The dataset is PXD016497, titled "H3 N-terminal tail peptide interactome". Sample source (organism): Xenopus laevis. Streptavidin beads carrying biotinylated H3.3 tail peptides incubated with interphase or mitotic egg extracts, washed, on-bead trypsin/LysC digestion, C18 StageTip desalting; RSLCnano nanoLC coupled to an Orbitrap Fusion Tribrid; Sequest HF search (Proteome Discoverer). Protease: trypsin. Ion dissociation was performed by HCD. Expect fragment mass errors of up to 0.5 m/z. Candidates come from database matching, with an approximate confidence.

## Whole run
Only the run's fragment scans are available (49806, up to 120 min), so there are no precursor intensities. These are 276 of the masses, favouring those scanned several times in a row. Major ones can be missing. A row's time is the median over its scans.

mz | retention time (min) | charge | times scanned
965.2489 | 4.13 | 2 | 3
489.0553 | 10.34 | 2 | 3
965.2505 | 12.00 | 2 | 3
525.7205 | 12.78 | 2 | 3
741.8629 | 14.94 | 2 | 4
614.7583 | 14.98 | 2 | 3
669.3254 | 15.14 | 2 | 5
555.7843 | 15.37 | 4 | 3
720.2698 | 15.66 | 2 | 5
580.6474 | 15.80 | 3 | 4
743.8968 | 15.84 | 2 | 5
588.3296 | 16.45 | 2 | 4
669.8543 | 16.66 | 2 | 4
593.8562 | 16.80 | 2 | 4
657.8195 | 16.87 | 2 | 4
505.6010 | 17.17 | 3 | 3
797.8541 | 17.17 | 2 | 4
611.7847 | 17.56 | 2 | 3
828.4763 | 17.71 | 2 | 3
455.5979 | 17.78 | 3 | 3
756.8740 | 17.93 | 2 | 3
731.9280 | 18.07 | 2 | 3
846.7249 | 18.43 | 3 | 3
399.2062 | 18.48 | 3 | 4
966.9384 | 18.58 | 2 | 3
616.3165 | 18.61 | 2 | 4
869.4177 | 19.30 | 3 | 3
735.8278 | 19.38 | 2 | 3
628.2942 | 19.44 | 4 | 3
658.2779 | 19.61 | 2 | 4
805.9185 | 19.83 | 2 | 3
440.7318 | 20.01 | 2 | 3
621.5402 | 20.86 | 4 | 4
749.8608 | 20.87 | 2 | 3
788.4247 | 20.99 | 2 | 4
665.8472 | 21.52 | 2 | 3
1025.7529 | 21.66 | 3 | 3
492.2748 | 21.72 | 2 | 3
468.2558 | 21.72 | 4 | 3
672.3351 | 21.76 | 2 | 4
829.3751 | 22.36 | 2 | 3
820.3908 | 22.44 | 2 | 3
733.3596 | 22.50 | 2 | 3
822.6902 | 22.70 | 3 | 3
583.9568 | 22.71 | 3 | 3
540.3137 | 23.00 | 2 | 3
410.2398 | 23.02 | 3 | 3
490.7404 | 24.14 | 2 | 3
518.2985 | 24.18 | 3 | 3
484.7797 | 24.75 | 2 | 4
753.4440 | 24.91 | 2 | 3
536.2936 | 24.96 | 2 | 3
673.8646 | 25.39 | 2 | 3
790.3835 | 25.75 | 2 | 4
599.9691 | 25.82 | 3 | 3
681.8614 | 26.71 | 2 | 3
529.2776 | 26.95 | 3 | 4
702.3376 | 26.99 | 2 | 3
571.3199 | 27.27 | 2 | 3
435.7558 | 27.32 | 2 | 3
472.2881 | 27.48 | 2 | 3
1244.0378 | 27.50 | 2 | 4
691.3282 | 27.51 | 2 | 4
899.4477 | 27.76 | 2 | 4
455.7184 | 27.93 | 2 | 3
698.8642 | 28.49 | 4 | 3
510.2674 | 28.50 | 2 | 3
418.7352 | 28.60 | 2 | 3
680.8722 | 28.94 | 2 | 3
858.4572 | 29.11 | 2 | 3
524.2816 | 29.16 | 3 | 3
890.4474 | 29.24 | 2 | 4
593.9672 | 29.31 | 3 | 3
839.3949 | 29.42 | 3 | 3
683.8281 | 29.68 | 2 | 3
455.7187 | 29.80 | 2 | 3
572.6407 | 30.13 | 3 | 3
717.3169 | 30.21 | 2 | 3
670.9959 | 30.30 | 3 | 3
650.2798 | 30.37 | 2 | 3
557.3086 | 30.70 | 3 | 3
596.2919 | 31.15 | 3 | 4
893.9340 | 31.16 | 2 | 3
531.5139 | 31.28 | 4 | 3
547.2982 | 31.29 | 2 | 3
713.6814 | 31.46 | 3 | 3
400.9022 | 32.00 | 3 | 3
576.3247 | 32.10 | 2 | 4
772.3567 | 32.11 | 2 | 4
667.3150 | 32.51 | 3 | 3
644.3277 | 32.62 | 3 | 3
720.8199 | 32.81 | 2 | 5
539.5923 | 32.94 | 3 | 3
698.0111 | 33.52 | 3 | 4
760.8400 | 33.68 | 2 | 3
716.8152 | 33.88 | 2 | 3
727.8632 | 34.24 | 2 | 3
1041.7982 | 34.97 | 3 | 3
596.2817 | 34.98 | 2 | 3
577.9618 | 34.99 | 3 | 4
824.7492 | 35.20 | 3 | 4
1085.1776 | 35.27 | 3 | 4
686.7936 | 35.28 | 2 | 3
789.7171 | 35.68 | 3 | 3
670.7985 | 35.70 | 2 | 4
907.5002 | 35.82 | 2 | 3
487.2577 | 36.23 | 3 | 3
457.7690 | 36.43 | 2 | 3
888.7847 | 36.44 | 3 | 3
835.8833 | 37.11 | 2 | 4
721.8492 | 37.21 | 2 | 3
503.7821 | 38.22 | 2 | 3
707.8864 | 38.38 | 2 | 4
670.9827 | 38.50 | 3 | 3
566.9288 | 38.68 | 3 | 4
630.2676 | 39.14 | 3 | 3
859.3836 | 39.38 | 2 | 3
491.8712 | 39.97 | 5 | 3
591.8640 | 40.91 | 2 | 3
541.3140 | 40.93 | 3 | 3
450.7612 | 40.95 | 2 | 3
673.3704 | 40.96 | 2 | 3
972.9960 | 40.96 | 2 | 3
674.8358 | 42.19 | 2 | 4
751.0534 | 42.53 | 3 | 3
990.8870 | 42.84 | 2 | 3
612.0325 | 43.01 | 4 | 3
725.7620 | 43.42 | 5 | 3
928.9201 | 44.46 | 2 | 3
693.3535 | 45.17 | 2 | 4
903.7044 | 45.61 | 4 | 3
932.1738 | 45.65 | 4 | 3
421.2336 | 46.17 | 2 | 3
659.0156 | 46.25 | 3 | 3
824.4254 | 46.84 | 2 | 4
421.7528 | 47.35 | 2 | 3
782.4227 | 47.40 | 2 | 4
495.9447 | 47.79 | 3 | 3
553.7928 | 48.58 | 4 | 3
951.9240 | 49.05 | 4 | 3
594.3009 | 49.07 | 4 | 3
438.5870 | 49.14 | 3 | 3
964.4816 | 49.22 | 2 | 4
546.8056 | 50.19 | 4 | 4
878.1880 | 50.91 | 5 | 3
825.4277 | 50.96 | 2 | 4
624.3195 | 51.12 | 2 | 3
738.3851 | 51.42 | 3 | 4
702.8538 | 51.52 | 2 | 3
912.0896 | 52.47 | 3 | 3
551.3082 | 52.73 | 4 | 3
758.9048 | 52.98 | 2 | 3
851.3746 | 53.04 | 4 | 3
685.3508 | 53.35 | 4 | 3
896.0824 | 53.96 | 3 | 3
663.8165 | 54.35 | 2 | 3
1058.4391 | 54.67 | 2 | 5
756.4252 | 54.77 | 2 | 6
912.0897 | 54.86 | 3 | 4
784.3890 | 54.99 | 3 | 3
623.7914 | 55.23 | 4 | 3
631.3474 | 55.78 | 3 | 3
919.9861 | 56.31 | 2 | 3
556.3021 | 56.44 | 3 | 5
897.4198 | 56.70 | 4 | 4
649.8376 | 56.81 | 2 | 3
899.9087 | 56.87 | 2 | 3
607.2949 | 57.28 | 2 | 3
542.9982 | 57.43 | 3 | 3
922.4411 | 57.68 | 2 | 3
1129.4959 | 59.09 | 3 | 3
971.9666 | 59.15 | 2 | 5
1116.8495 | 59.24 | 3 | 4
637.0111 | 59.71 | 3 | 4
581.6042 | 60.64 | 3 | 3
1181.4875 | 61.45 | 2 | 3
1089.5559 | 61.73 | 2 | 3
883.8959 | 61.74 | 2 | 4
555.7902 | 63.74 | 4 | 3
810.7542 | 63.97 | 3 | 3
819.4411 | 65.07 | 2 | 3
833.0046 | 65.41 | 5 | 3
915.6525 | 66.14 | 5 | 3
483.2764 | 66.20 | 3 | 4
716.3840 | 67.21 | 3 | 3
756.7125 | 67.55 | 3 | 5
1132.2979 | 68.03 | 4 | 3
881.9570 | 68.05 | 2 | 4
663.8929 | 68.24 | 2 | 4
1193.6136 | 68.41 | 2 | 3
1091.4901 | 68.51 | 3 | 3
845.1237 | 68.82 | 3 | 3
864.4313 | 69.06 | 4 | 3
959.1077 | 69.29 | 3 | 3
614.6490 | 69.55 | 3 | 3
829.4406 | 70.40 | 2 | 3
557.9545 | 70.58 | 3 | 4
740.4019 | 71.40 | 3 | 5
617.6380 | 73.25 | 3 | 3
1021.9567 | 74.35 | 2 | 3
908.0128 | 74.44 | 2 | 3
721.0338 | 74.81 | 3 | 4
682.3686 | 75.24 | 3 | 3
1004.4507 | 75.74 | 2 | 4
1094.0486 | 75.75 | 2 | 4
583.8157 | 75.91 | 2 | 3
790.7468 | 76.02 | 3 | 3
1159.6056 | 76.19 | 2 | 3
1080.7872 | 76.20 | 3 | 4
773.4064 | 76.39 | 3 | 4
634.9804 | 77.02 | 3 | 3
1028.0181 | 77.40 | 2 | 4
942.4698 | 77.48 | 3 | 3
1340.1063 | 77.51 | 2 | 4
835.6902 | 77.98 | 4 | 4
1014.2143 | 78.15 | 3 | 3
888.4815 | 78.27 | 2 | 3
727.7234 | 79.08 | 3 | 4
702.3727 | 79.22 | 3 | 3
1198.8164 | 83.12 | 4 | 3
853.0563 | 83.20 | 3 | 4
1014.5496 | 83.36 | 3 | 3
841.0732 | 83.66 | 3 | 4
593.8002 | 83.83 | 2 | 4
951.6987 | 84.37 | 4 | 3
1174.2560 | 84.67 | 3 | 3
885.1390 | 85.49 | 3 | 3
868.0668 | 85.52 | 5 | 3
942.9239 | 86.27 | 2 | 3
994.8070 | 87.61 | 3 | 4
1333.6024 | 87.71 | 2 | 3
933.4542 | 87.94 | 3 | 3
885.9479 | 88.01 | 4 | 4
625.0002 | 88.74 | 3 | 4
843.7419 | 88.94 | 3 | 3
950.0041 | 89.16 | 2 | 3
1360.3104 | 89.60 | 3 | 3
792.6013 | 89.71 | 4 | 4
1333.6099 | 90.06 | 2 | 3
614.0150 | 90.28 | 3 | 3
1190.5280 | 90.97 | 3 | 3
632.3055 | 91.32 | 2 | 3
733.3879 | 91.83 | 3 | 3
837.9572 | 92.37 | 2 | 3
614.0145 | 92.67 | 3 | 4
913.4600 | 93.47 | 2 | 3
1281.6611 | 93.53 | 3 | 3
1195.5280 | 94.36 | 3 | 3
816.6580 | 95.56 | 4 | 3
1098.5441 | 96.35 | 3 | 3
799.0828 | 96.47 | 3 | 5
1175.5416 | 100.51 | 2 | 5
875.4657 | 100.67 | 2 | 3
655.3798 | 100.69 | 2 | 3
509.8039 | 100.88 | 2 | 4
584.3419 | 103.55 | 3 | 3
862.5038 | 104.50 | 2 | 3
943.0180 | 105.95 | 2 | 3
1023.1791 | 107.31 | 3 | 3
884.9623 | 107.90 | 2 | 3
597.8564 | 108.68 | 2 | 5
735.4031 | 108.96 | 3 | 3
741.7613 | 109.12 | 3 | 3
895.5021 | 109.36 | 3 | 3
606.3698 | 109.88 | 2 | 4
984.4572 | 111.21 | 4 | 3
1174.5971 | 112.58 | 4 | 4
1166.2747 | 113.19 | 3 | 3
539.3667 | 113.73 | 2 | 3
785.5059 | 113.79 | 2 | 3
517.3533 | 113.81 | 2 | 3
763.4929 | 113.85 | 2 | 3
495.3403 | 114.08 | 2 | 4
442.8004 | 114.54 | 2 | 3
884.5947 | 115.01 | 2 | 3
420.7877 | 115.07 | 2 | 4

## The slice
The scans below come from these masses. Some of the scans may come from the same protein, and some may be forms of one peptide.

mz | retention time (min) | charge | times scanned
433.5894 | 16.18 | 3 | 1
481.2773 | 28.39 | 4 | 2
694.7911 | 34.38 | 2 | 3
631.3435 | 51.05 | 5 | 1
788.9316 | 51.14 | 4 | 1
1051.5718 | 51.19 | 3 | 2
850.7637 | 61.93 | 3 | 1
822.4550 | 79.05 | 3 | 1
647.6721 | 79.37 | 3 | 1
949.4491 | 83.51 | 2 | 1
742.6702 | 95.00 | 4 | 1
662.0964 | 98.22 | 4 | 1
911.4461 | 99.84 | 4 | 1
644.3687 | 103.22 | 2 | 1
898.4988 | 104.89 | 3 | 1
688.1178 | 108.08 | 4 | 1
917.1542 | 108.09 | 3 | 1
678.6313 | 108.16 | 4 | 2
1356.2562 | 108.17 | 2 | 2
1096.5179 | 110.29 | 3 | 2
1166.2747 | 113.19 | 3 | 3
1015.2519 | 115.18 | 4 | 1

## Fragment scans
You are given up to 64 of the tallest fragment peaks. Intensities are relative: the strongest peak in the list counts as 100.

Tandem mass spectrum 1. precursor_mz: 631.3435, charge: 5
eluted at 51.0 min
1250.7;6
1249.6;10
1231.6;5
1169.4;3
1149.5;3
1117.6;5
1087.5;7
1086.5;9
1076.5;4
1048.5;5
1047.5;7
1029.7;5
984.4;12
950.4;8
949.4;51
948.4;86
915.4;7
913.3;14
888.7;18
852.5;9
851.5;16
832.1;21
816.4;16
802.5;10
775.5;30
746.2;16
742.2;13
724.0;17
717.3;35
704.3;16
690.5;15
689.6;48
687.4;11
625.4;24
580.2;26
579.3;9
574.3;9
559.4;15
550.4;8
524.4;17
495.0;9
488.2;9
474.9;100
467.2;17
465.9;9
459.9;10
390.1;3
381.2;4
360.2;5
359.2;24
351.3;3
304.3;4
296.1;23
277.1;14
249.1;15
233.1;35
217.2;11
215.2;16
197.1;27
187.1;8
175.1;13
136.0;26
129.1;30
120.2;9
Fragment annotation:
imm Y	136.0
y1	175.1
a2	233.1
y2	304.3
y5++	359.2
b3	390.1
y3	467.2
y4	580.2
b10++ or y10++	625.4
b11++ or y11++	689.6
y5	717.3
b12++	746.2
y13++	775.5
b13++	802.5
y6	816.4
y14++	832.1
b15++ or y15++	888.7
y7	915.4
y8	1029.7
y9	1086.5
y9 M+1	1087.5
b20++	1169.4
y10 or b10	1249.6
Peptide call: FIEKPRHIEVQILGDKYGNVVHLYER
Confidence: almost certain, 98%
Competing matches: none in contention
Source protein: Pyruvate carboxylase (LOC108715122, A0A1L8GCZ4)

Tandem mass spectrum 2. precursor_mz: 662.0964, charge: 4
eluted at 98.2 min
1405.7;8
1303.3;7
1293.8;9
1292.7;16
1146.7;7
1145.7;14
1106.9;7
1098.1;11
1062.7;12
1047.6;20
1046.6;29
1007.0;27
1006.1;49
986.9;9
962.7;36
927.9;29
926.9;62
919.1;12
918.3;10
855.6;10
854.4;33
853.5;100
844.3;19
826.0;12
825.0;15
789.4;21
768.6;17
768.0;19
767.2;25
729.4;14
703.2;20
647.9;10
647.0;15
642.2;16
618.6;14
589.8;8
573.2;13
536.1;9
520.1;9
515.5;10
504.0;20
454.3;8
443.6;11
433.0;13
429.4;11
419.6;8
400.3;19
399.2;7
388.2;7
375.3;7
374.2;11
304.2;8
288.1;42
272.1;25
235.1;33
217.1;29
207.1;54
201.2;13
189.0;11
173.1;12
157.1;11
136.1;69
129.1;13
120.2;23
Fragment annotation:
imm F	120.2
imm Y	136.1
y1-H2O	157.1
a2	207.1
b2-H2O	217.1
b2	235.1
y2	272.1
b3-H2O	304.2
y3	400.3
y16+++	618.6
y17+++ or y5	642.2
y10++	647.0
y6	789.4
y14++	825.0
y15++	853.5
y16++	926.9
y17++	962.7
y18++	1006.1
y8	1046.6
y8 M+1	1047.6
y19++	1062.7
y20++	1098.1
y9	1145.7
y9 M+1	1146.7
y10	1292.7
y10 M+1	1293.8
y11	1405.7
Peptide call: AYSEALSAFGN[Deamidated]GALFVEKFIEKPR
Confidence: highly likely, 90%
Competing matches: none in contention
Source protein: Pyruvate carboxylase (LOC108715122, A0A1L8GCZ4)

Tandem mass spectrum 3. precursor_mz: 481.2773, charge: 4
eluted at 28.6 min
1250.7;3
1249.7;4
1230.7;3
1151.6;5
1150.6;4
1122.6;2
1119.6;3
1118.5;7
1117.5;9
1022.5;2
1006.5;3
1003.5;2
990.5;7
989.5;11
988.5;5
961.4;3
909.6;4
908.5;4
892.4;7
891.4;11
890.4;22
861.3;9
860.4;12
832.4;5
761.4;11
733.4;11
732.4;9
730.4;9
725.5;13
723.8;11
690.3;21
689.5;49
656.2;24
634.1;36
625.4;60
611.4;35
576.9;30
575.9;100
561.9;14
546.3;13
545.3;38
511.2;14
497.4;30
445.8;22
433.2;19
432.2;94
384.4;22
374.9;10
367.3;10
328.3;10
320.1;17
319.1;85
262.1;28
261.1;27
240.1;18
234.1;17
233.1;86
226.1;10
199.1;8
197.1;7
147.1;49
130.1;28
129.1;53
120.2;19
Fragment annotation:
y1-H2O	129.1
y1	147.1
a2	233.1
b2	261.1
y2	262.1
y3	319.1
b9+++ or y10+++	384.4
y4	432.2
y4 M+1	433.2
b8++	511.2
y5	545.3
y5 M+1	546.3
b9++	575.9
b10++	625.4
y6-NH3	656.2
b11++	689.5
b7-H2O	890.4
b7	908.5
b8-H2O	1003.5
b9	1150.6
y10	1151.6
b10	1249.7
b10 M+1	1250.7
Peptide call: FIEKPRHIEVQILGDK
Confidence: almost certain, 99%
Competing matches: none in contention
Source protein: Pyruvate carboxylase (LOC108715122, A0A1L8GCZ4)

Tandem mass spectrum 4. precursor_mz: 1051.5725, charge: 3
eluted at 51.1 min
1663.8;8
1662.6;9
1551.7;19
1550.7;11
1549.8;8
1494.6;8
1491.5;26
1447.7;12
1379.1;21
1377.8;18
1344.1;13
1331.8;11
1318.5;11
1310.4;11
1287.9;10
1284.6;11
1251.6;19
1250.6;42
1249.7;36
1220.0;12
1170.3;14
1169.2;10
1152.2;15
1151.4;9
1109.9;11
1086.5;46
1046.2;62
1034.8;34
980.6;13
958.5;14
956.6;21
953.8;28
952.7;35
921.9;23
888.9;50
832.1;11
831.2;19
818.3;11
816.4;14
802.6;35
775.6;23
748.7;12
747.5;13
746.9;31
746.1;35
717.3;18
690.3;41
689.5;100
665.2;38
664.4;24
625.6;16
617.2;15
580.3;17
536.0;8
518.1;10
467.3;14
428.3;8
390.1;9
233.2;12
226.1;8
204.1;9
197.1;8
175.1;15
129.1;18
Same neutral mass as scan 1, at another charge and at about the same time. Shared peaks include scan 1's b20++, y1, y3, y4, y5, y6, y9 and y13++.
Fragment annotation:
y1	175.1
a2	233.2
b3	390.1
y3	467.3
b4	518.1
y4	580.3
b10++ or y10++	625.6
b11++ or y11++	689.5
y5	717.3
b12++	746.1
y13++	775.6
b13++	802.6
y6	816.4
b14++	831.2
y15++ or b15++	888.9
y23+++	921.9
y16++ or b16++	952.7
y9	1086.5
b20++	1169.2
y10 or b10	1249.7
y22++	1318.5
b23++	1344.1
y11 or b11	1377.8
y13	1549.8
Peptide call: FIEKPRHIEVQILGDKYGNVVHLYER
Confidence: almost certain, 99%
Competing matches: none in contention
Source protein: Pyruvate carboxylase (LOC108715122, A0A1L8GCZ4)

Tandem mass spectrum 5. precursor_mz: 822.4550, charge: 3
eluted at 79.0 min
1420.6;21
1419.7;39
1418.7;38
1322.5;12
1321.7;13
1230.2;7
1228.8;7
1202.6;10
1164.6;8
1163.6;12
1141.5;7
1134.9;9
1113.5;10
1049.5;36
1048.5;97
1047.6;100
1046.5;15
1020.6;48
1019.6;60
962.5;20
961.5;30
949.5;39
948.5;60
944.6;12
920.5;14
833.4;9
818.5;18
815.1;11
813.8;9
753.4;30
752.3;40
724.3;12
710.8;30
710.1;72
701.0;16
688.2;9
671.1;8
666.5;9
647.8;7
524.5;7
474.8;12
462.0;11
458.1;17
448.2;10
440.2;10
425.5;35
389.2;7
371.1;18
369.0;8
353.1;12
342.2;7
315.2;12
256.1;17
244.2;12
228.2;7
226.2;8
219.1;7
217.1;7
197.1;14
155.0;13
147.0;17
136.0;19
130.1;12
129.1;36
Fragment annotation:
y1-H2O	129.1
y1	147.0
a3	228.2
b3	256.1
b9++	425.5
y4	448.2
b10++	474.8
b11++	524.5
y14++	710.1
b10	948.5
b10 M+1	949.5
y9	961.5
y9 M+1	962.5
a11	1019.6
b11	1047.6
y23++	1141.5
y11	1163.6
y11 M+1	1164.6
y13	1321.7
y13 M+1	1322.5
y14	1418.7
y14 M+1	1419.7
Peptide call: AIAIRAGVPVVPGTDSPISCLTEAK
Confidence: almost certain, 99%
Competing matches: none in contention
Source protein: Pyruvate carboxylase (LOC108715122, A0A1L8GCZ4)

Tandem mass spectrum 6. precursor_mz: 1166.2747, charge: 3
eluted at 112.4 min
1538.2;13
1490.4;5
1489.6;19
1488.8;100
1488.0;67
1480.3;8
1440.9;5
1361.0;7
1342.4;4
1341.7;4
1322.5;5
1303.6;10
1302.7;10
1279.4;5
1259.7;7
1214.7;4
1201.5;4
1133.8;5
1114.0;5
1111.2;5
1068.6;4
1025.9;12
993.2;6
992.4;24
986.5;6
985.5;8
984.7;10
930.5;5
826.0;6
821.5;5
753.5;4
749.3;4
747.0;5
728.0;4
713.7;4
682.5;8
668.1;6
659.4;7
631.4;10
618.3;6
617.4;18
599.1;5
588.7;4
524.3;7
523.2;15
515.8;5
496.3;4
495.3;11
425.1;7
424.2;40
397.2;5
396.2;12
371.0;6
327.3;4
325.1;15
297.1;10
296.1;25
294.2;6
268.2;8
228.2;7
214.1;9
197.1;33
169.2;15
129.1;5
Fragment annotation:
b3	228.2
y2	294.2
b4	325.1
a5	396.2
b5	424.2
b5 M+1	425.1
a6	495.3
b6	523.2
b6 M+1	524.3
y5	617.4
y5 M+1	618.3
b8-H2O	659.4
y7	821.5
y8	984.7
y27+++	992.4
y23++	1302.7
b28++	1440.9
b29-H2O++	1480.3
y27++	1488.0
b29++	1488.8
Peptide call: AGVPVVPGTDSPISCLTEAKEFSNIYGFPIIFK
Confidence: highly likely, 90%
Competing matches: none in contention
Source protein: Pyruvate carboxylase (LOC108715122, A0A1L8GCZ4)

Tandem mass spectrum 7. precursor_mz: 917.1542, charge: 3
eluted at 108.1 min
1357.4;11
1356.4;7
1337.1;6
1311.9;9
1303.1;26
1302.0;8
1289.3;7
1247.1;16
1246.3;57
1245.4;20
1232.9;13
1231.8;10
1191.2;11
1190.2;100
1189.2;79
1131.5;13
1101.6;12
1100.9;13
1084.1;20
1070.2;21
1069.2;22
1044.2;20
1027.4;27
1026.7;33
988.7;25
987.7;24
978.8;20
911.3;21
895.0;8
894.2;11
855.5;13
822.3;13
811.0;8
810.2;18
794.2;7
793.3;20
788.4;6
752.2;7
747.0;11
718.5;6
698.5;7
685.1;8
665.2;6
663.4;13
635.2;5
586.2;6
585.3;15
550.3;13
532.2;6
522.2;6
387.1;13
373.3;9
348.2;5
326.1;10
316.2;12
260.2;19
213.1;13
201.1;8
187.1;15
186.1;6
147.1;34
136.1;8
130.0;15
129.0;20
Fragment annotation: no ion series assigned
Peptide call: unassigned

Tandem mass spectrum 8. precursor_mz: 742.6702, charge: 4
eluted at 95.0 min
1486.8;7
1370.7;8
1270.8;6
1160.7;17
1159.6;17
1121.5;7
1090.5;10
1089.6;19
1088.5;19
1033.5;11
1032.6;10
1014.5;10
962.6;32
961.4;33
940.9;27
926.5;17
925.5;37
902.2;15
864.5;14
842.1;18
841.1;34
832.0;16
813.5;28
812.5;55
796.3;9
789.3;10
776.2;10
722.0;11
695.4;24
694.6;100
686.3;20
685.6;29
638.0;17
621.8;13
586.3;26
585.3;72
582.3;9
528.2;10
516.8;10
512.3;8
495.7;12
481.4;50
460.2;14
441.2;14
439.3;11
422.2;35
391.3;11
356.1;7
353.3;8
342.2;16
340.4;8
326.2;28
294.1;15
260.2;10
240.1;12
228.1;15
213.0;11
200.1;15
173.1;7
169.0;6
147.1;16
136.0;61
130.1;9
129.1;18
Fragment annotation:
y1-H2O or b2++	129.1
imm Y	136.0
y1	147.1
b2-NH3	240.1
y2	260.2
y3-NH3	356.1
b8++	460.2
b14+++	495.7
b9++	516.8
b15+++	528.2
y5	585.3
y5 M+1	586.3
b12++	638.0
b13++	694.6
b7-NH3	789.3
y7	812.5
y7 M+1	813.5
b16-H2O++	832.0
b16++	841.1
y8	925.5
y8 M+1	926.5
b18++	940.9
b9-H2O	1014.5
y9	1088.5
b10	1089.6
b10 M+1	1090.5
y10	1159.6
y11-NH3	1270.8
b13-NH3	1370.7
Peptide call: QKADEAYLIGKGLPPVQAYLNIPDIIK
Confidence: almost certain, 99%
Competing matches: none in contention
Source protein: Pyruvate carboxylase (LOC108715122, A0A1L8GCZ4)

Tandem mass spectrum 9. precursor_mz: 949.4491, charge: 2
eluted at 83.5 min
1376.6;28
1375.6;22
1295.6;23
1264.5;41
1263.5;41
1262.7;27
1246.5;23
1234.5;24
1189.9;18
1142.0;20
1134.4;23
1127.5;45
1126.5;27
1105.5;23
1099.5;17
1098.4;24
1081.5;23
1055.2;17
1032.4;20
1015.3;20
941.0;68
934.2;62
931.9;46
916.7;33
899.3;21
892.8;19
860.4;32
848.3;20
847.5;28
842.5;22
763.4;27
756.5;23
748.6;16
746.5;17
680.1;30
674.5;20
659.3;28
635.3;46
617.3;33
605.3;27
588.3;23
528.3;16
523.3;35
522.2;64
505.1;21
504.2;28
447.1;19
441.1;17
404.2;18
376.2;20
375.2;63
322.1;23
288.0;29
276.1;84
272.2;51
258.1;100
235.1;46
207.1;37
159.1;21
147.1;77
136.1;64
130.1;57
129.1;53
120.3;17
Fragment annotation:
y1-H2O	129.1
y1-NH3	130.1
imm Y	136.1
y1	147.1
a2	207.1
b2	235.1
y2-H2O	258.1
y2	276.1
b3	322.1
y3	375.2
y3 M+1	376.2
a4	447.1
y4-H2O	504.2
y4	522.2
b5-H2O	528.3
y5-H2O	617.3
y5	635.3
b6	659.3
y7	763.4
y8-NH3	860.4
y10	1081.5
b13-NH3	1246.5
b13	1263.5
b14	1376.6
Peptide call: AYSEALSAFGNGALFVEK plus an aluminium ion in place of three protons (+23.958 Da), site not determined
Confidence: highly likely, 90%
Competing matches: none in contention
Source protein: Pyruvate carboxylase (LOC108715122, A0A1L8GCZ4)

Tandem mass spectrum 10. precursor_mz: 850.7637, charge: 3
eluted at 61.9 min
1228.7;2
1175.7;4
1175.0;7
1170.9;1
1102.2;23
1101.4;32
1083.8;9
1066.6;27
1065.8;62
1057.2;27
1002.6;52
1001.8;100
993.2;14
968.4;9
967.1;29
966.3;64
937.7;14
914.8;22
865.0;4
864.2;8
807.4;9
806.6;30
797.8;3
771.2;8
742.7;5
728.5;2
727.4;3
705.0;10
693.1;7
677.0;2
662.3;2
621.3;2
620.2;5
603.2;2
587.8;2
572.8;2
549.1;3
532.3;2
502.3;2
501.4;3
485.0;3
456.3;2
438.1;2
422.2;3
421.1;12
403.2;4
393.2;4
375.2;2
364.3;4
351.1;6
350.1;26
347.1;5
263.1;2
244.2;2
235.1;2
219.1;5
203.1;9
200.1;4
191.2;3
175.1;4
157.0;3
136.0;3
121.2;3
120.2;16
Fragment annotation:
imm F	120.2
a2	175.1
b2	203.1
b3	350.1
b3 M+1	351.1
y6++	364.3
a4	393.2
b4-H2O	403.2
b4	421.1
b4 M+1	422.2
y4	501.4
b5	549.1
b6	620.2
b6 M+1	621.3
y12++	693.1
y6	727.4
y13++	742.7
y14++	771.2
y15++	806.6
y16++	864.2
y17++	914.8
y18++	966.3
y9	968.4
b10-NH3 or y19-NH3++	993.2
y19++	1001.8
y20++	1065.8
y21++	1101.4
Peptide call: SDFAQACTDAGVRFIGPSPEVVRK
Confidence: almost certain, 99%
Competing matches: none in contention
Source protein: Pyruvate carboxylase (LOC108715122, A0A1L8GCZ4)

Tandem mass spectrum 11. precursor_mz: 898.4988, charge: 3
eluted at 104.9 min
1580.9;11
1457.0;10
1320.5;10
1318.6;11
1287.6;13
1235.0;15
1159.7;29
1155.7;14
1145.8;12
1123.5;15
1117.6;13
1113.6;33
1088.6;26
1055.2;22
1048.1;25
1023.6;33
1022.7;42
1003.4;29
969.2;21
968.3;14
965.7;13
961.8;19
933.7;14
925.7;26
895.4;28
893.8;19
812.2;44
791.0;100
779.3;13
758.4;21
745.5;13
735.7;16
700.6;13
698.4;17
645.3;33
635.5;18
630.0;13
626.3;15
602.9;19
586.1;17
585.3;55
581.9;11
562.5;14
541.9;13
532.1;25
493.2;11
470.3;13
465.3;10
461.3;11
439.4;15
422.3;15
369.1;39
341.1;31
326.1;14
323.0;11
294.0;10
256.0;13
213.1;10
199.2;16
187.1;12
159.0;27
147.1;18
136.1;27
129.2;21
Relative to scan 8, this peptide measures about 274.18 Da lighter. Shared peaks include scan 8's y1, y5, y9 and y10.
Fragment annotation:
imm Y	136.1
y1	147.1
a2	159.0
y3++ or b2	187.1
a4	341.1
b4	369.1
y4-H2O	470.3
b5	532.1
y5	585.3
y5 M+1	586.1
b6	645.3
y6	698.4
b7	758.4
y14++	791.0
b20++	1055.2
y9	1088.6
b11	1113.6
y10	1159.7
y11	1287.6
y14	1580.9
Peptide call: ADE[Dehydrated]AYLIGKGLPPVQAYLNIPDIIK
Confidence: more likely than not, 65%
Competing matches: AD[Dehydrated]EAYLIGKGLPPVQAYLNIPDIIK - less likely, 25%
The peaks do not settle the modification site.
Source protein: Pyruvate carboxylase (LOC108715122, A0A1L8GCZ4)

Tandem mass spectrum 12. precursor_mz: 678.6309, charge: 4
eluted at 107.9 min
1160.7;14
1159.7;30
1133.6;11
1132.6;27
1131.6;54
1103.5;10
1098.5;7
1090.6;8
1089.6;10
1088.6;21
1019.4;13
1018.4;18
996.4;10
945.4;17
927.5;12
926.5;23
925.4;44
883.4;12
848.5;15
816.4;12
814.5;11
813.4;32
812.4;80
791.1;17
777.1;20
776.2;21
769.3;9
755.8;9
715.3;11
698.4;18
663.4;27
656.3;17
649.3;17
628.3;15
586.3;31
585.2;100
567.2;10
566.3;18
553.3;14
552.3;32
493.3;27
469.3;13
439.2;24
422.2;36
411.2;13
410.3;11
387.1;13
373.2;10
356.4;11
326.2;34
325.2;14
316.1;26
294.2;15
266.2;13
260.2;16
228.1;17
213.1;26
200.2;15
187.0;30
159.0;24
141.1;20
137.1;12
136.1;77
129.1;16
Relative to scan 8, this peptide measures about 256.16 Da lighter. Shared peaks include scan 8's y2, y5, y7, y8, y9 and y10. Shifted by that mass, divided by the ion's charge: scan 8's b13++ to 566.3 (b11++ here).
Fragment annotation:
y1-H2O	129.1
imm Y	136.1
a2	159.0
b2	187.0
y2	260.2
b3	316.1
y3	373.2
b4	387.1
b11++	566.3
y5	585.2
y5 M+1	586.3
b6 or b13++	663.4
y6	698.4
y14++	791.1
y7	812.4
y7 M+1	813.4
y8	925.4
y8 M+1	926.5
b10	1018.4
b10 M+1	1019.4
y9	1088.6
y9 M+1	1089.6
b21-H2O++ or a11	1103.5
b11	1131.6
b11 M+1	1132.6
y10	1159.7
y10 M+1	1160.7
Peptide call: ADEAYLIGKGLPPVQAYLNIPDIIK
Confidence: almost certain, 99%
Competing matches: none in contention
Source protein: Pyruvate carboxylase (LOC108715122, A0A1L8GCZ4)

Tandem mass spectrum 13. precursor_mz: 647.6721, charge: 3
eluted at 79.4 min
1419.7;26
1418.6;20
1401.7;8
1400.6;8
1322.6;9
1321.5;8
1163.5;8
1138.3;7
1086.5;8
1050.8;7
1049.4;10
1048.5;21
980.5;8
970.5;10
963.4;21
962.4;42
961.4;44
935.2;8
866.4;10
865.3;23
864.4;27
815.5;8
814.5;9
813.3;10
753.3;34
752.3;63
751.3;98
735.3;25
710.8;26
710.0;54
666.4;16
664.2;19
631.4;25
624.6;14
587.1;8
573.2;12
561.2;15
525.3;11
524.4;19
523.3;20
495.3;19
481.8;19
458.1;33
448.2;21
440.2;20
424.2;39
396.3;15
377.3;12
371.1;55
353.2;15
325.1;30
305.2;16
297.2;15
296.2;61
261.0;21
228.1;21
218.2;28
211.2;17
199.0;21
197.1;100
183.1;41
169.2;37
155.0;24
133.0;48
Relative to scan 5, the neutral mass is about 524.35 Da lighter. Recurring here: scan 5's y4, y9, y11, y13, y14 and y14++. Moved by the same mass: scan 5's b10 to 424.2 (b5 here), b11 to 523.3 (b6 here).
Fragment annotation:
y2	218.2
b3	228.1
b4	325.1
b5	424.2
y4	448.2
a6	495.3
b6	523.3
y5	561.2
y11-H2O++	573.2
y6	664.2
y14++	710.0
y7	751.3
y8	864.4
y9	961.4
b11	980.5
y10	1048.5
y10 M+1	1049.4
y11	1163.5
y13	1321.5
y14-H2O	1400.6
y14-NH3	1401.7
y14	1418.6
Peptide call: AGVPVVPGTDSPISCLTEAK
Confidence: almost certain, 99%
Competing matches: none in contention
Source protein: Pyruvate carboxylase (LOC108715122, A0A1L8GCZ4)

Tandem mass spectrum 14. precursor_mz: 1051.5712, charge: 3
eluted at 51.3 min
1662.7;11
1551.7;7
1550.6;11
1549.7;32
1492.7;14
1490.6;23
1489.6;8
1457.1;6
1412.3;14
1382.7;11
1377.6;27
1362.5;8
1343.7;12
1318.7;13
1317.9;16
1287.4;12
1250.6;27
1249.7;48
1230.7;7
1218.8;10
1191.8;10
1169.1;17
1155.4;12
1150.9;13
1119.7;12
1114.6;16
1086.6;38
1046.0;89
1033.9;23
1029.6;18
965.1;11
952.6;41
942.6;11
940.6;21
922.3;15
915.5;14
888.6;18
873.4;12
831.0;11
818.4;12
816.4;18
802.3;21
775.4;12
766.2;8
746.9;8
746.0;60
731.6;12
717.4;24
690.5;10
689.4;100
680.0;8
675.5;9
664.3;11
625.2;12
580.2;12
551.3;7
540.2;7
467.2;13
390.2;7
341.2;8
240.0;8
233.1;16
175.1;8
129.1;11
Same precursor as scan 4 and at about the same time. The peaks in common include that scan's y3, y4, y5, y6, y9, y13, y13++ and y22++.
Fragment annotation:
y1	175.1
a2	233.1
b3	390.2
y3	467.2
y4	580.2
b10++ or y10++	625.2
b11++ or y11++	689.4
y5	717.4
b12++	746.0
y13++	775.4
b13++	802.3
y6	816.4
b14++	831.0
y15++ or b15++	888.6
y7	915.5
y16++ or b16++	952.6
y24+++	965.1
y8	1029.6
b17++	1033.9
y9	1086.6
b19++	1119.7
b20++	1169.1
y20++	1191.8
b21++	1218.8
b10 or y10	1249.7
b22++	1287.4
y22++	1318.7
b23++	1343.7
y11	1377.6
y23++	1382.7
b25++	1489.6
y12	1492.7
y13	1549.7
y13 M+1	1550.6
Peptide call: FIEKPRHIEVQILGDKYGNVVHLYER
Confidence: almost certain, 99%
Competing matches: none in contention
Source protein: Pyruvate carboxylase (LOC108715122, A0A1L8GCZ4)

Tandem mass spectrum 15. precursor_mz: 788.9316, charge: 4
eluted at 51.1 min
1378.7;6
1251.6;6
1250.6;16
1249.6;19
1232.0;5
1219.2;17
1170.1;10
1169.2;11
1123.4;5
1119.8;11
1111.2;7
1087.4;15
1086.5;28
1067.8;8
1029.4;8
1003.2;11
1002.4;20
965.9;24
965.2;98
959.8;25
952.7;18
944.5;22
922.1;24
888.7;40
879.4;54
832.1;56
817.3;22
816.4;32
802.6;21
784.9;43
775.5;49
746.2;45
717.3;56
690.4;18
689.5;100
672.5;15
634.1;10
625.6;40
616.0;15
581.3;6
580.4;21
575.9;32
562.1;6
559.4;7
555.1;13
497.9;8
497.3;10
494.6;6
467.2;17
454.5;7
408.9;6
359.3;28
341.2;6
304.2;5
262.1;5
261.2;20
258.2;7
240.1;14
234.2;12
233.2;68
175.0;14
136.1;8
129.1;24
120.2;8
Same neutral mass as scan 4, in a different charge state and at about the same time. Shared peaks include that scan's y1, y3, y4, y5, y6, y9, y13++ and y23+++.
Fragment annotation:
imm Y	136.1
y1	175.0
a2	233.2
b2	261.2
y2	304.2
y5++	359.3
y6++	408.9
y3	467.2
y14+++	555.1
b9++	575.9
y4	580.4
y4 M+1	581.3
b10++ or y10++	625.6
b11++ or y11++	689.5
y5	717.3
b12++	746.2
y13++	775.5
b13++	802.6
y6	816.4
y14++	832.1
y15++ or b15++	888.7
y23+++	922.1
b16++ or y16++	952.7
y24+++	965.2
y8	1029.4
y9	1086.5
y9 M+1	1087.4
b19++	1119.8
y19++	1123.4
b20++	1169.2
y10	1249.6
y10 M+1	1250.6
Peptide call: FIEKPRHIEVQILGDKYGNVVHLYER
Confidence: almost certain, 99%
Competing matches: none in contention
Source protein: Pyruvate carboxylase (LOC108715122, A0A1L8GCZ4)

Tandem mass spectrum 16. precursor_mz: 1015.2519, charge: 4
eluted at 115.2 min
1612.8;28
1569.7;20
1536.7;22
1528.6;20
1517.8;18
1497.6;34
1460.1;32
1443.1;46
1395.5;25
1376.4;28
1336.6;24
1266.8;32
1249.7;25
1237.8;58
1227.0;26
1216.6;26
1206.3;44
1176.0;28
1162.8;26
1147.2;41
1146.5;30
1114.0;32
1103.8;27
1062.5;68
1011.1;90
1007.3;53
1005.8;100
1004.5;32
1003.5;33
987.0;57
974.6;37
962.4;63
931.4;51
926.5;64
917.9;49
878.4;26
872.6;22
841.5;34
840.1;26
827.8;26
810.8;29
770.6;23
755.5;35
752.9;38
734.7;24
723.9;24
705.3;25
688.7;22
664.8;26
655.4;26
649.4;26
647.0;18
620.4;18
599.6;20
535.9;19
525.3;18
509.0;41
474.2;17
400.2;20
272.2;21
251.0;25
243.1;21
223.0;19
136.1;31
Relative to scan 2, the neutral mass is about 1412.62 Da heavier. The peaks in common include scan 2's y2, y3, y10++, y16++, y17++, y18++ and y19++.
Fragment annotation:
imm Y	136.1
a2	223.0
b2	251.0
y2	272.2
y3	400.2
b4	509.0
y10++	647.0
y16++	926.5
y17++	962.4
y18++	1005.8
precursor-H2O++++	1011.1
y19++	1062.5
y30+++	1146.5
y32+++	1227.0
Peptide call: SYEELEENYTRAYSEALSAFGNGALFVEKFIEKPR
Confidence: highly likely, 90%
Competing matches: none in contention
Source protein: Pyruvate carboxylase (LOC108715122, A0A1L8GCZ4)

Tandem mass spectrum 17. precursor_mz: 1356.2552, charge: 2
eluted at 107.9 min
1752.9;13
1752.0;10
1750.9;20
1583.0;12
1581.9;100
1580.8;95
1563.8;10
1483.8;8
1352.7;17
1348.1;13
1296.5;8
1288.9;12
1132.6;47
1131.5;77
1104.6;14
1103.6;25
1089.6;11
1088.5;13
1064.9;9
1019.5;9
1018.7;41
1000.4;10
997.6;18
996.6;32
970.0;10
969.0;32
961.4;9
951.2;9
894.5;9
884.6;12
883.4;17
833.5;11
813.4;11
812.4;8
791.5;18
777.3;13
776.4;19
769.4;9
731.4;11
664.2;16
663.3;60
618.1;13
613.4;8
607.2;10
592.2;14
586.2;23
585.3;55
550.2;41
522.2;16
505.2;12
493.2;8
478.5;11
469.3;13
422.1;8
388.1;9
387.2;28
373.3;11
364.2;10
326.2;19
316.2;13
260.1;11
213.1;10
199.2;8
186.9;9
Same neutral mass as scan 12, in a different charge state and at about the same time. The peaks in common include that scan's b4, b10, b11, y2, y3, y5, y7 and y9.
Fragment annotation:
b2	186.9
y2	260.1
b3	316.2
y3	373.3
b4	387.2
b4 M+1	388.1
a5	522.2
b5	550.2
y5	585.3
y5 M+1	586.2
b6	663.3
b6 M+1	664.2
b7	776.4
y7	812.4
b8	833.5
b9	961.4
y18++	969.0
b10-H2O	1000.4
b10	1018.7
b10 M+1	1019.5
y9	1088.5
y9 M+1	1089.6
a11	1103.6
b11	1131.5
b11 M+1	1132.6
y13	1483.8
y14-NH3	1563.8
y14	1580.8
y14 M+1	1581.9
y16	1750.9
y16 M+1	1752.0
Peptide call: ADEAYLIGKGLPPVQAYLNIPDIIK
Confidence: almost certain, 99%
Competing matches: none in contention
Source protein: Pyruvate carboxylase (LOC108715122, A0A1L8GCZ4)

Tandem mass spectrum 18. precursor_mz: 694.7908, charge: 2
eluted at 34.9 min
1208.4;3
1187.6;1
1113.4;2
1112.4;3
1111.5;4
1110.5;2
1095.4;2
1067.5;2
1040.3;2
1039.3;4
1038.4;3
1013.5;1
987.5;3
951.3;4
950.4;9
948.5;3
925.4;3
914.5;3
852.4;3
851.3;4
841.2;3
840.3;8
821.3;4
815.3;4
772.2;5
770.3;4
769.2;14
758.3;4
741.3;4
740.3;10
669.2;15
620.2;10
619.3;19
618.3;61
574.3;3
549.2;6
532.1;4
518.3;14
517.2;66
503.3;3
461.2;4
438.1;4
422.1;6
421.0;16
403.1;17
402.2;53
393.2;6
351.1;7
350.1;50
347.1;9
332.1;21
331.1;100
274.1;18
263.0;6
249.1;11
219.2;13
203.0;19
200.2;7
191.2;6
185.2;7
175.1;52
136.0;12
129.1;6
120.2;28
Compared with scan 10, this peptide measures about 1161.70 Da lighter. Shared peaks include scan 10's b2, b3, b4 and b5.
Fragment annotation:
imm F	120.2
y1	175.1
b2	203.0
y2	274.1
y3	331.1
b3	350.1
b3 M+1	351.1
a4	393.2
y4	402.2
b4	421.0
b4 M+1	422.1
y5	517.2
y5 M+1	518.3
b5-NH3	532.1
b5	549.2
y6	618.3
y6 M+1	619.3
y7	769.2
y7 M+1	770.3
y8	840.3
y8 M+1	841.2
y9-H2O	950.4
y10	1039.3
b10-H2O	1040.3
Peptide call: SDFAQAC[Trioxidation]TDAGVR
Confidence: highly likely, 90%
Competing matches: none in contention
Source protein: Pyruvate carboxylase (LOC108715122, A0A1L8GCZ4)

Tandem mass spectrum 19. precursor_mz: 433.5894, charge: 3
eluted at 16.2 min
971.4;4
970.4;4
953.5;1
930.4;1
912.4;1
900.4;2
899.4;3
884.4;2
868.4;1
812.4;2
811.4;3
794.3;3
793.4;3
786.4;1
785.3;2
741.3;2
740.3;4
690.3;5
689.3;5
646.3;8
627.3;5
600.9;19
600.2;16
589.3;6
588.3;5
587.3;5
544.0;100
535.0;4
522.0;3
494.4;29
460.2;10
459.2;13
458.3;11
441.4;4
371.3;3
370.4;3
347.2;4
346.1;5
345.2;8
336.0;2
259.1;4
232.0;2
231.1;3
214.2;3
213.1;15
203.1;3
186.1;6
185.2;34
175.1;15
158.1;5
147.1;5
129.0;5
Fragment annotation:
y1-NH3	158.1
y1	175.1
a2	185.2
b2	213.1
y2-NH3	259.1
y8++	459.2
y4	460.2
y9++	494.4
y10++	544.0
y5	589.3
y11++	600.2
y6	646.3
y8-NH3	899.4
y8-NH3 M+1	900.4
y9-NH3	970.4
Peptide call: VLVANRGEIATR
Confidence: almost certain, 99%
Competing matches: none in contention
Source protein: Pyruvate carboxylase (LOC108715122, A0A1L8GCZ4)

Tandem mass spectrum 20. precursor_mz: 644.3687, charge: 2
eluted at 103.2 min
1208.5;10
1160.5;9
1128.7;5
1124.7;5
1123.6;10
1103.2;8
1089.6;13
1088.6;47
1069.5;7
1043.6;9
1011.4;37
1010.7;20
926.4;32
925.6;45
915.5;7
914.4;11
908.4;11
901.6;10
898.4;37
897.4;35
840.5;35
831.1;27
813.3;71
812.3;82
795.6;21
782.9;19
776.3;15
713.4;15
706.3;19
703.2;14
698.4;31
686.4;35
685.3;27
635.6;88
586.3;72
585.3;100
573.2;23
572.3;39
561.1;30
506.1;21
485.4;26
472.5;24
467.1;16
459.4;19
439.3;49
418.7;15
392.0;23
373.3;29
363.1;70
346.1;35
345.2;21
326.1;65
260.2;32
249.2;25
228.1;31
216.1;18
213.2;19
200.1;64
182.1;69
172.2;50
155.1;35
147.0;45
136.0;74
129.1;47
Relative to scan 12, this peptide measures about 1423.77 Da lighter. Shared peaks include that scan's y2, y3, y5, y6, y7, y8 and y9.
Fragment annotation:
y1-H2O	129.1
imm Y	136.0
y1	147.0
a2	172.2
b2-H2O	182.1
b2	200.1
y2	260.2
b3-H2O	345.2
b3-NH3	346.1
b3	363.1
y3	373.3
b4-NH3	459.4
b5-H2O	572.3
y5	585.3
precursor-H2O++	635.6
b6-H2O	685.3
y6	698.4
b6	703.2
y7	812.3
b8-H2O	897.4
y8	925.6
y8 M+1	926.4
y9	1088.6
y9 M+1	1089.6
b10-H2O	1123.6
b10-H2O M+1	1124.7
Peptide call: QAYLNIPDIIK
Confidence: almost certain, 99%
Competing matches: none in contention
Source protein: Pyruvate carboxylase (LOC108715122, A0A1L8GCZ4)

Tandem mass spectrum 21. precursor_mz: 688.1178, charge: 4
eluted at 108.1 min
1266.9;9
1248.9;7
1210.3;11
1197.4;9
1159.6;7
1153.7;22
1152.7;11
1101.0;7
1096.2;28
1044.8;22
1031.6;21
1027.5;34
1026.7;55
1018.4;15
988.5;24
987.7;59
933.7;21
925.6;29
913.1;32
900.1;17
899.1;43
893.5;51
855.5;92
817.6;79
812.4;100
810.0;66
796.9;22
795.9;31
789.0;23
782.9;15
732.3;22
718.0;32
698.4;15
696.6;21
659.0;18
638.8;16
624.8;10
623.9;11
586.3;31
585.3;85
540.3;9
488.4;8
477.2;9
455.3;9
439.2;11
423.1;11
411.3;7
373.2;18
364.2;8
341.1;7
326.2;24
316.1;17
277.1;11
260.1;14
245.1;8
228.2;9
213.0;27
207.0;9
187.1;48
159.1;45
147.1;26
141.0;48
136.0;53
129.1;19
Fragment annotation: no ion series assigned
Peptide call: unassigned

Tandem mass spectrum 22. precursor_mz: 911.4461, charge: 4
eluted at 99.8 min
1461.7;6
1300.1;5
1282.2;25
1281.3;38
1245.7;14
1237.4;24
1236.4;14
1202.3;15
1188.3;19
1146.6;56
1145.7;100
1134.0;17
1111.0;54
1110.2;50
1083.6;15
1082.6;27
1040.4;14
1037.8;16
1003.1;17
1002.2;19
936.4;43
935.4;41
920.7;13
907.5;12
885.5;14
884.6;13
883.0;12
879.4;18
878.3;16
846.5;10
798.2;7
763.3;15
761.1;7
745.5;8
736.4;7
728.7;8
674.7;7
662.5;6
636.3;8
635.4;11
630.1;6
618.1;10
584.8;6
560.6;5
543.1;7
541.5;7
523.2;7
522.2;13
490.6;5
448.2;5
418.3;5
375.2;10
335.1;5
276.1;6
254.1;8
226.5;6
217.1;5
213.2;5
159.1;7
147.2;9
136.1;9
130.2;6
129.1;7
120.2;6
Relative to scan 9, the neutral mass is about 1744.87 Da heavier. Recurring here: scan 9's y1, y2, y3, y4, y5 and y7.
Fragment annotation:
imm Y	136.1
y1	147.2
y2	276.1
y3	375.2
y4	522.2
b10++ or y5-NH3	618.1
y5	635.4
b11++	674.7
y7	763.3
y8	878.3
b15++	920.7
y9	935.4
b16++	1002.2
y10	1082.6
y10 M+1	1083.6
b18++	1110.2
b19++	1145.7
b20++	1202.3
b21++	1245.7
b22++	1281.3
Peptide call: VVRSYEELEENYTRAYSEALSAFGN[Deamidated]GALFVEK
Confidence: almost certain, 98%
Competing matches: none in contention
Source protein: Pyruvate carboxylase (LOC108715122, A0A1L8GCZ4)

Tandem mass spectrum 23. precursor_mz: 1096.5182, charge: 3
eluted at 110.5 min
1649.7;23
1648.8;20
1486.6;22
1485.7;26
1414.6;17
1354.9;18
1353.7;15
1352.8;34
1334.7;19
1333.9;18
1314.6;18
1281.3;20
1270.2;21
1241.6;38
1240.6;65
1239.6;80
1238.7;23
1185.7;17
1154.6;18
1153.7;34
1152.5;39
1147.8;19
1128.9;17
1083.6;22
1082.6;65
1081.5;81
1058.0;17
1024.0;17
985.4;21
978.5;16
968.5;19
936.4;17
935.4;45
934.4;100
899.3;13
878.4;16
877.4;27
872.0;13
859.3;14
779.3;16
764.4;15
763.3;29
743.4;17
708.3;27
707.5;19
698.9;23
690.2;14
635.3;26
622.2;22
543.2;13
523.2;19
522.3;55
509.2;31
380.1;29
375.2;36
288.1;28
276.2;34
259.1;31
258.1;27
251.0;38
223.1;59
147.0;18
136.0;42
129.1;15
Against scan 22, this peptide measures about 355.22 Da lighter. The peaks in common include scan 22's y1, y2, y3, y4, y5 and y7. Moved by the same mass, divided by the ion's charge: scan 22's b15++ to 743.4 (b12++ here), b19++ to 968.5 (b16++ here).
Fragment annotation:
y1-H2O	129.1
imm Y	136.0
y1	147.0
a2	223.1
b2	251.0
y2-H2O	258.1
y2-NH3	259.1
y2	276.2
y3	375.2
b3	380.1
b4	509.2
y4	522.3
y4 M+1	523.2
b5	622.2
y5	635.3
b12++	743.4
y7	763.3
y7 M+1	764.4
y8	877.4
y8 M+1	878.4
y9	934.4
y9 M+1	935.4
b16++	968.5
y10	1081.5
y10 M+1	1082.6
y21++	1147.8
y11	1152.5
y11 M+1	1153.7
y12	1239.6
y12 M+1	1240.6
y24++	1333.9
y13-H2O	1334.7
y13	1352.8
y13 M+1	1353.7
b11	1414.6
b12	1485.7
b12 M+1	1486.6
b13	1648.8
b13 M+1	1649.7
Peptide call: SYEELEENYTRAYSEALSAFGNGALFVEK
Confidence: almost certain, 99%
Competing matches: none in contention
Source protein: Pyruvate carboxylase (LOC108715122, A0A1L8GCZ4)

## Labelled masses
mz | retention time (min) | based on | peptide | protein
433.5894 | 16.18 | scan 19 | VLVANRGEIATR | Pyruvate carboxylase (A0A1L8GCZ4)
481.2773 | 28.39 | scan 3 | FIEKPRHIEVQILGDK | Pyruvate carboxylase (A0A1L8GCZ4)
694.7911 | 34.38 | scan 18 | SDFAQAC[Trioxidation]TDAGVR | Pyruvate carboxylase (A0A1L8GCZ4)
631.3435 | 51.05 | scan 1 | FIEKPRHIEVQILGDKYGNVVHLYER | Pyruvate carboxylase (A0A1L8GCZ4)
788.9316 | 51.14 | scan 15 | FIEKPRHIEVQILGDKYGNVVHLYER | Pyruvate carboxylase (A0A1L8GCZ4)
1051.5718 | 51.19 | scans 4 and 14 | FIEKPRHIEVQILGDKYGNVVHLYER | Pyruvate carboxylase (A0A1L8GCZ4)
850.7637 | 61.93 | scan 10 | SDFAQACTDAGVRFIGPSPEVVRK | Pyruvate carboxylase (A0A1L8GCZ4)
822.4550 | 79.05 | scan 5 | AIAIRAGVPVVPGTDSPISCLTEAK | Pyruvate carboxylase (A0A1L8GCZ4)
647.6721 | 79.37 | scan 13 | AGVPVVPGTDSPISCLTEAK | Pyruvate carboxylase (A0A1L8GCZ4)
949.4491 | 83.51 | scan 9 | AYSEALSAFGNGALFVEK, carrying an aluminium ion in place of three protons (+23.958 Da) at an undetermined site | Pyruvate carboxylase (A0A1L8GCZ4)
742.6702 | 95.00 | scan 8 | QKADEAYLIGKGLPPVQAYLNIPDIIK | Pyruvate carboxylase (A0A1L8GCZ4)
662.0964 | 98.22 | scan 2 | AYSEALSAFGN[Deamidated]GALFVEKFIEKPR | Pyruvate carboxylase (A0A1L8GCZ4)
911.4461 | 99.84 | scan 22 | VVRSYEELEENYTRAYSEALSAFGN[Deamidated]GALFVEK | Pyruvate carboxylase (A0A1L8GCZ4)
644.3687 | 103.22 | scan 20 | QAYLNIPDIIK | Pyruvate carboxylase (A0A1L8GCZ4)
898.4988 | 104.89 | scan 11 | ADE[Dehydrated]AYLIGKGLPPVQAYLNIPDIIK (site uncertain) | Pyruvate carboxylase (A0A1L8GCZ4)
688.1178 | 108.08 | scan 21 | unknown | -
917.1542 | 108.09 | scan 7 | unknown | -
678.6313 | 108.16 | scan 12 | ADEAYLIGKGLPPVQAYLNIPDIIK | Pyruvate carboxylase (A0A1L8GCZ4)
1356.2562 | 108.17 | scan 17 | ADEAYLIGKGLPPVQAYLNIPDIIK | Pyruvate carboxylase (A0A1L8GCZ4)
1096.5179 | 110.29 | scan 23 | SYEELEENYTRAYSEALSAFGNGALFVEK | Pyruvate carboxylase (A0A1L8GCZ4)
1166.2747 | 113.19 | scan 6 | AGVPVVPGTDSPISCLTEAKEFSNIYGFPIIFK | Pyruvate carboxylase (A0A1L8GCZ4)
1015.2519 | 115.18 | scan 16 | SYEELEENYTRAYSEALSAFGNGALFVEKFIEKPR | Pyruvate carboxylase (A0A1L8GCZ4)

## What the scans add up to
- Scans 1, 2, 3, 4, 5, 6, 8, 9, 10, 11, 12, 13, 14, 15, 16, 17, 18, 19, 20, 22 and 23: 16 peptides of Pyruvate carboxylase (LOC108715122, A0A1L8GCZ4). These scans cover residues 40-51, 78-104, 125-148, 157-194 and 206-263 of its 1177 residues.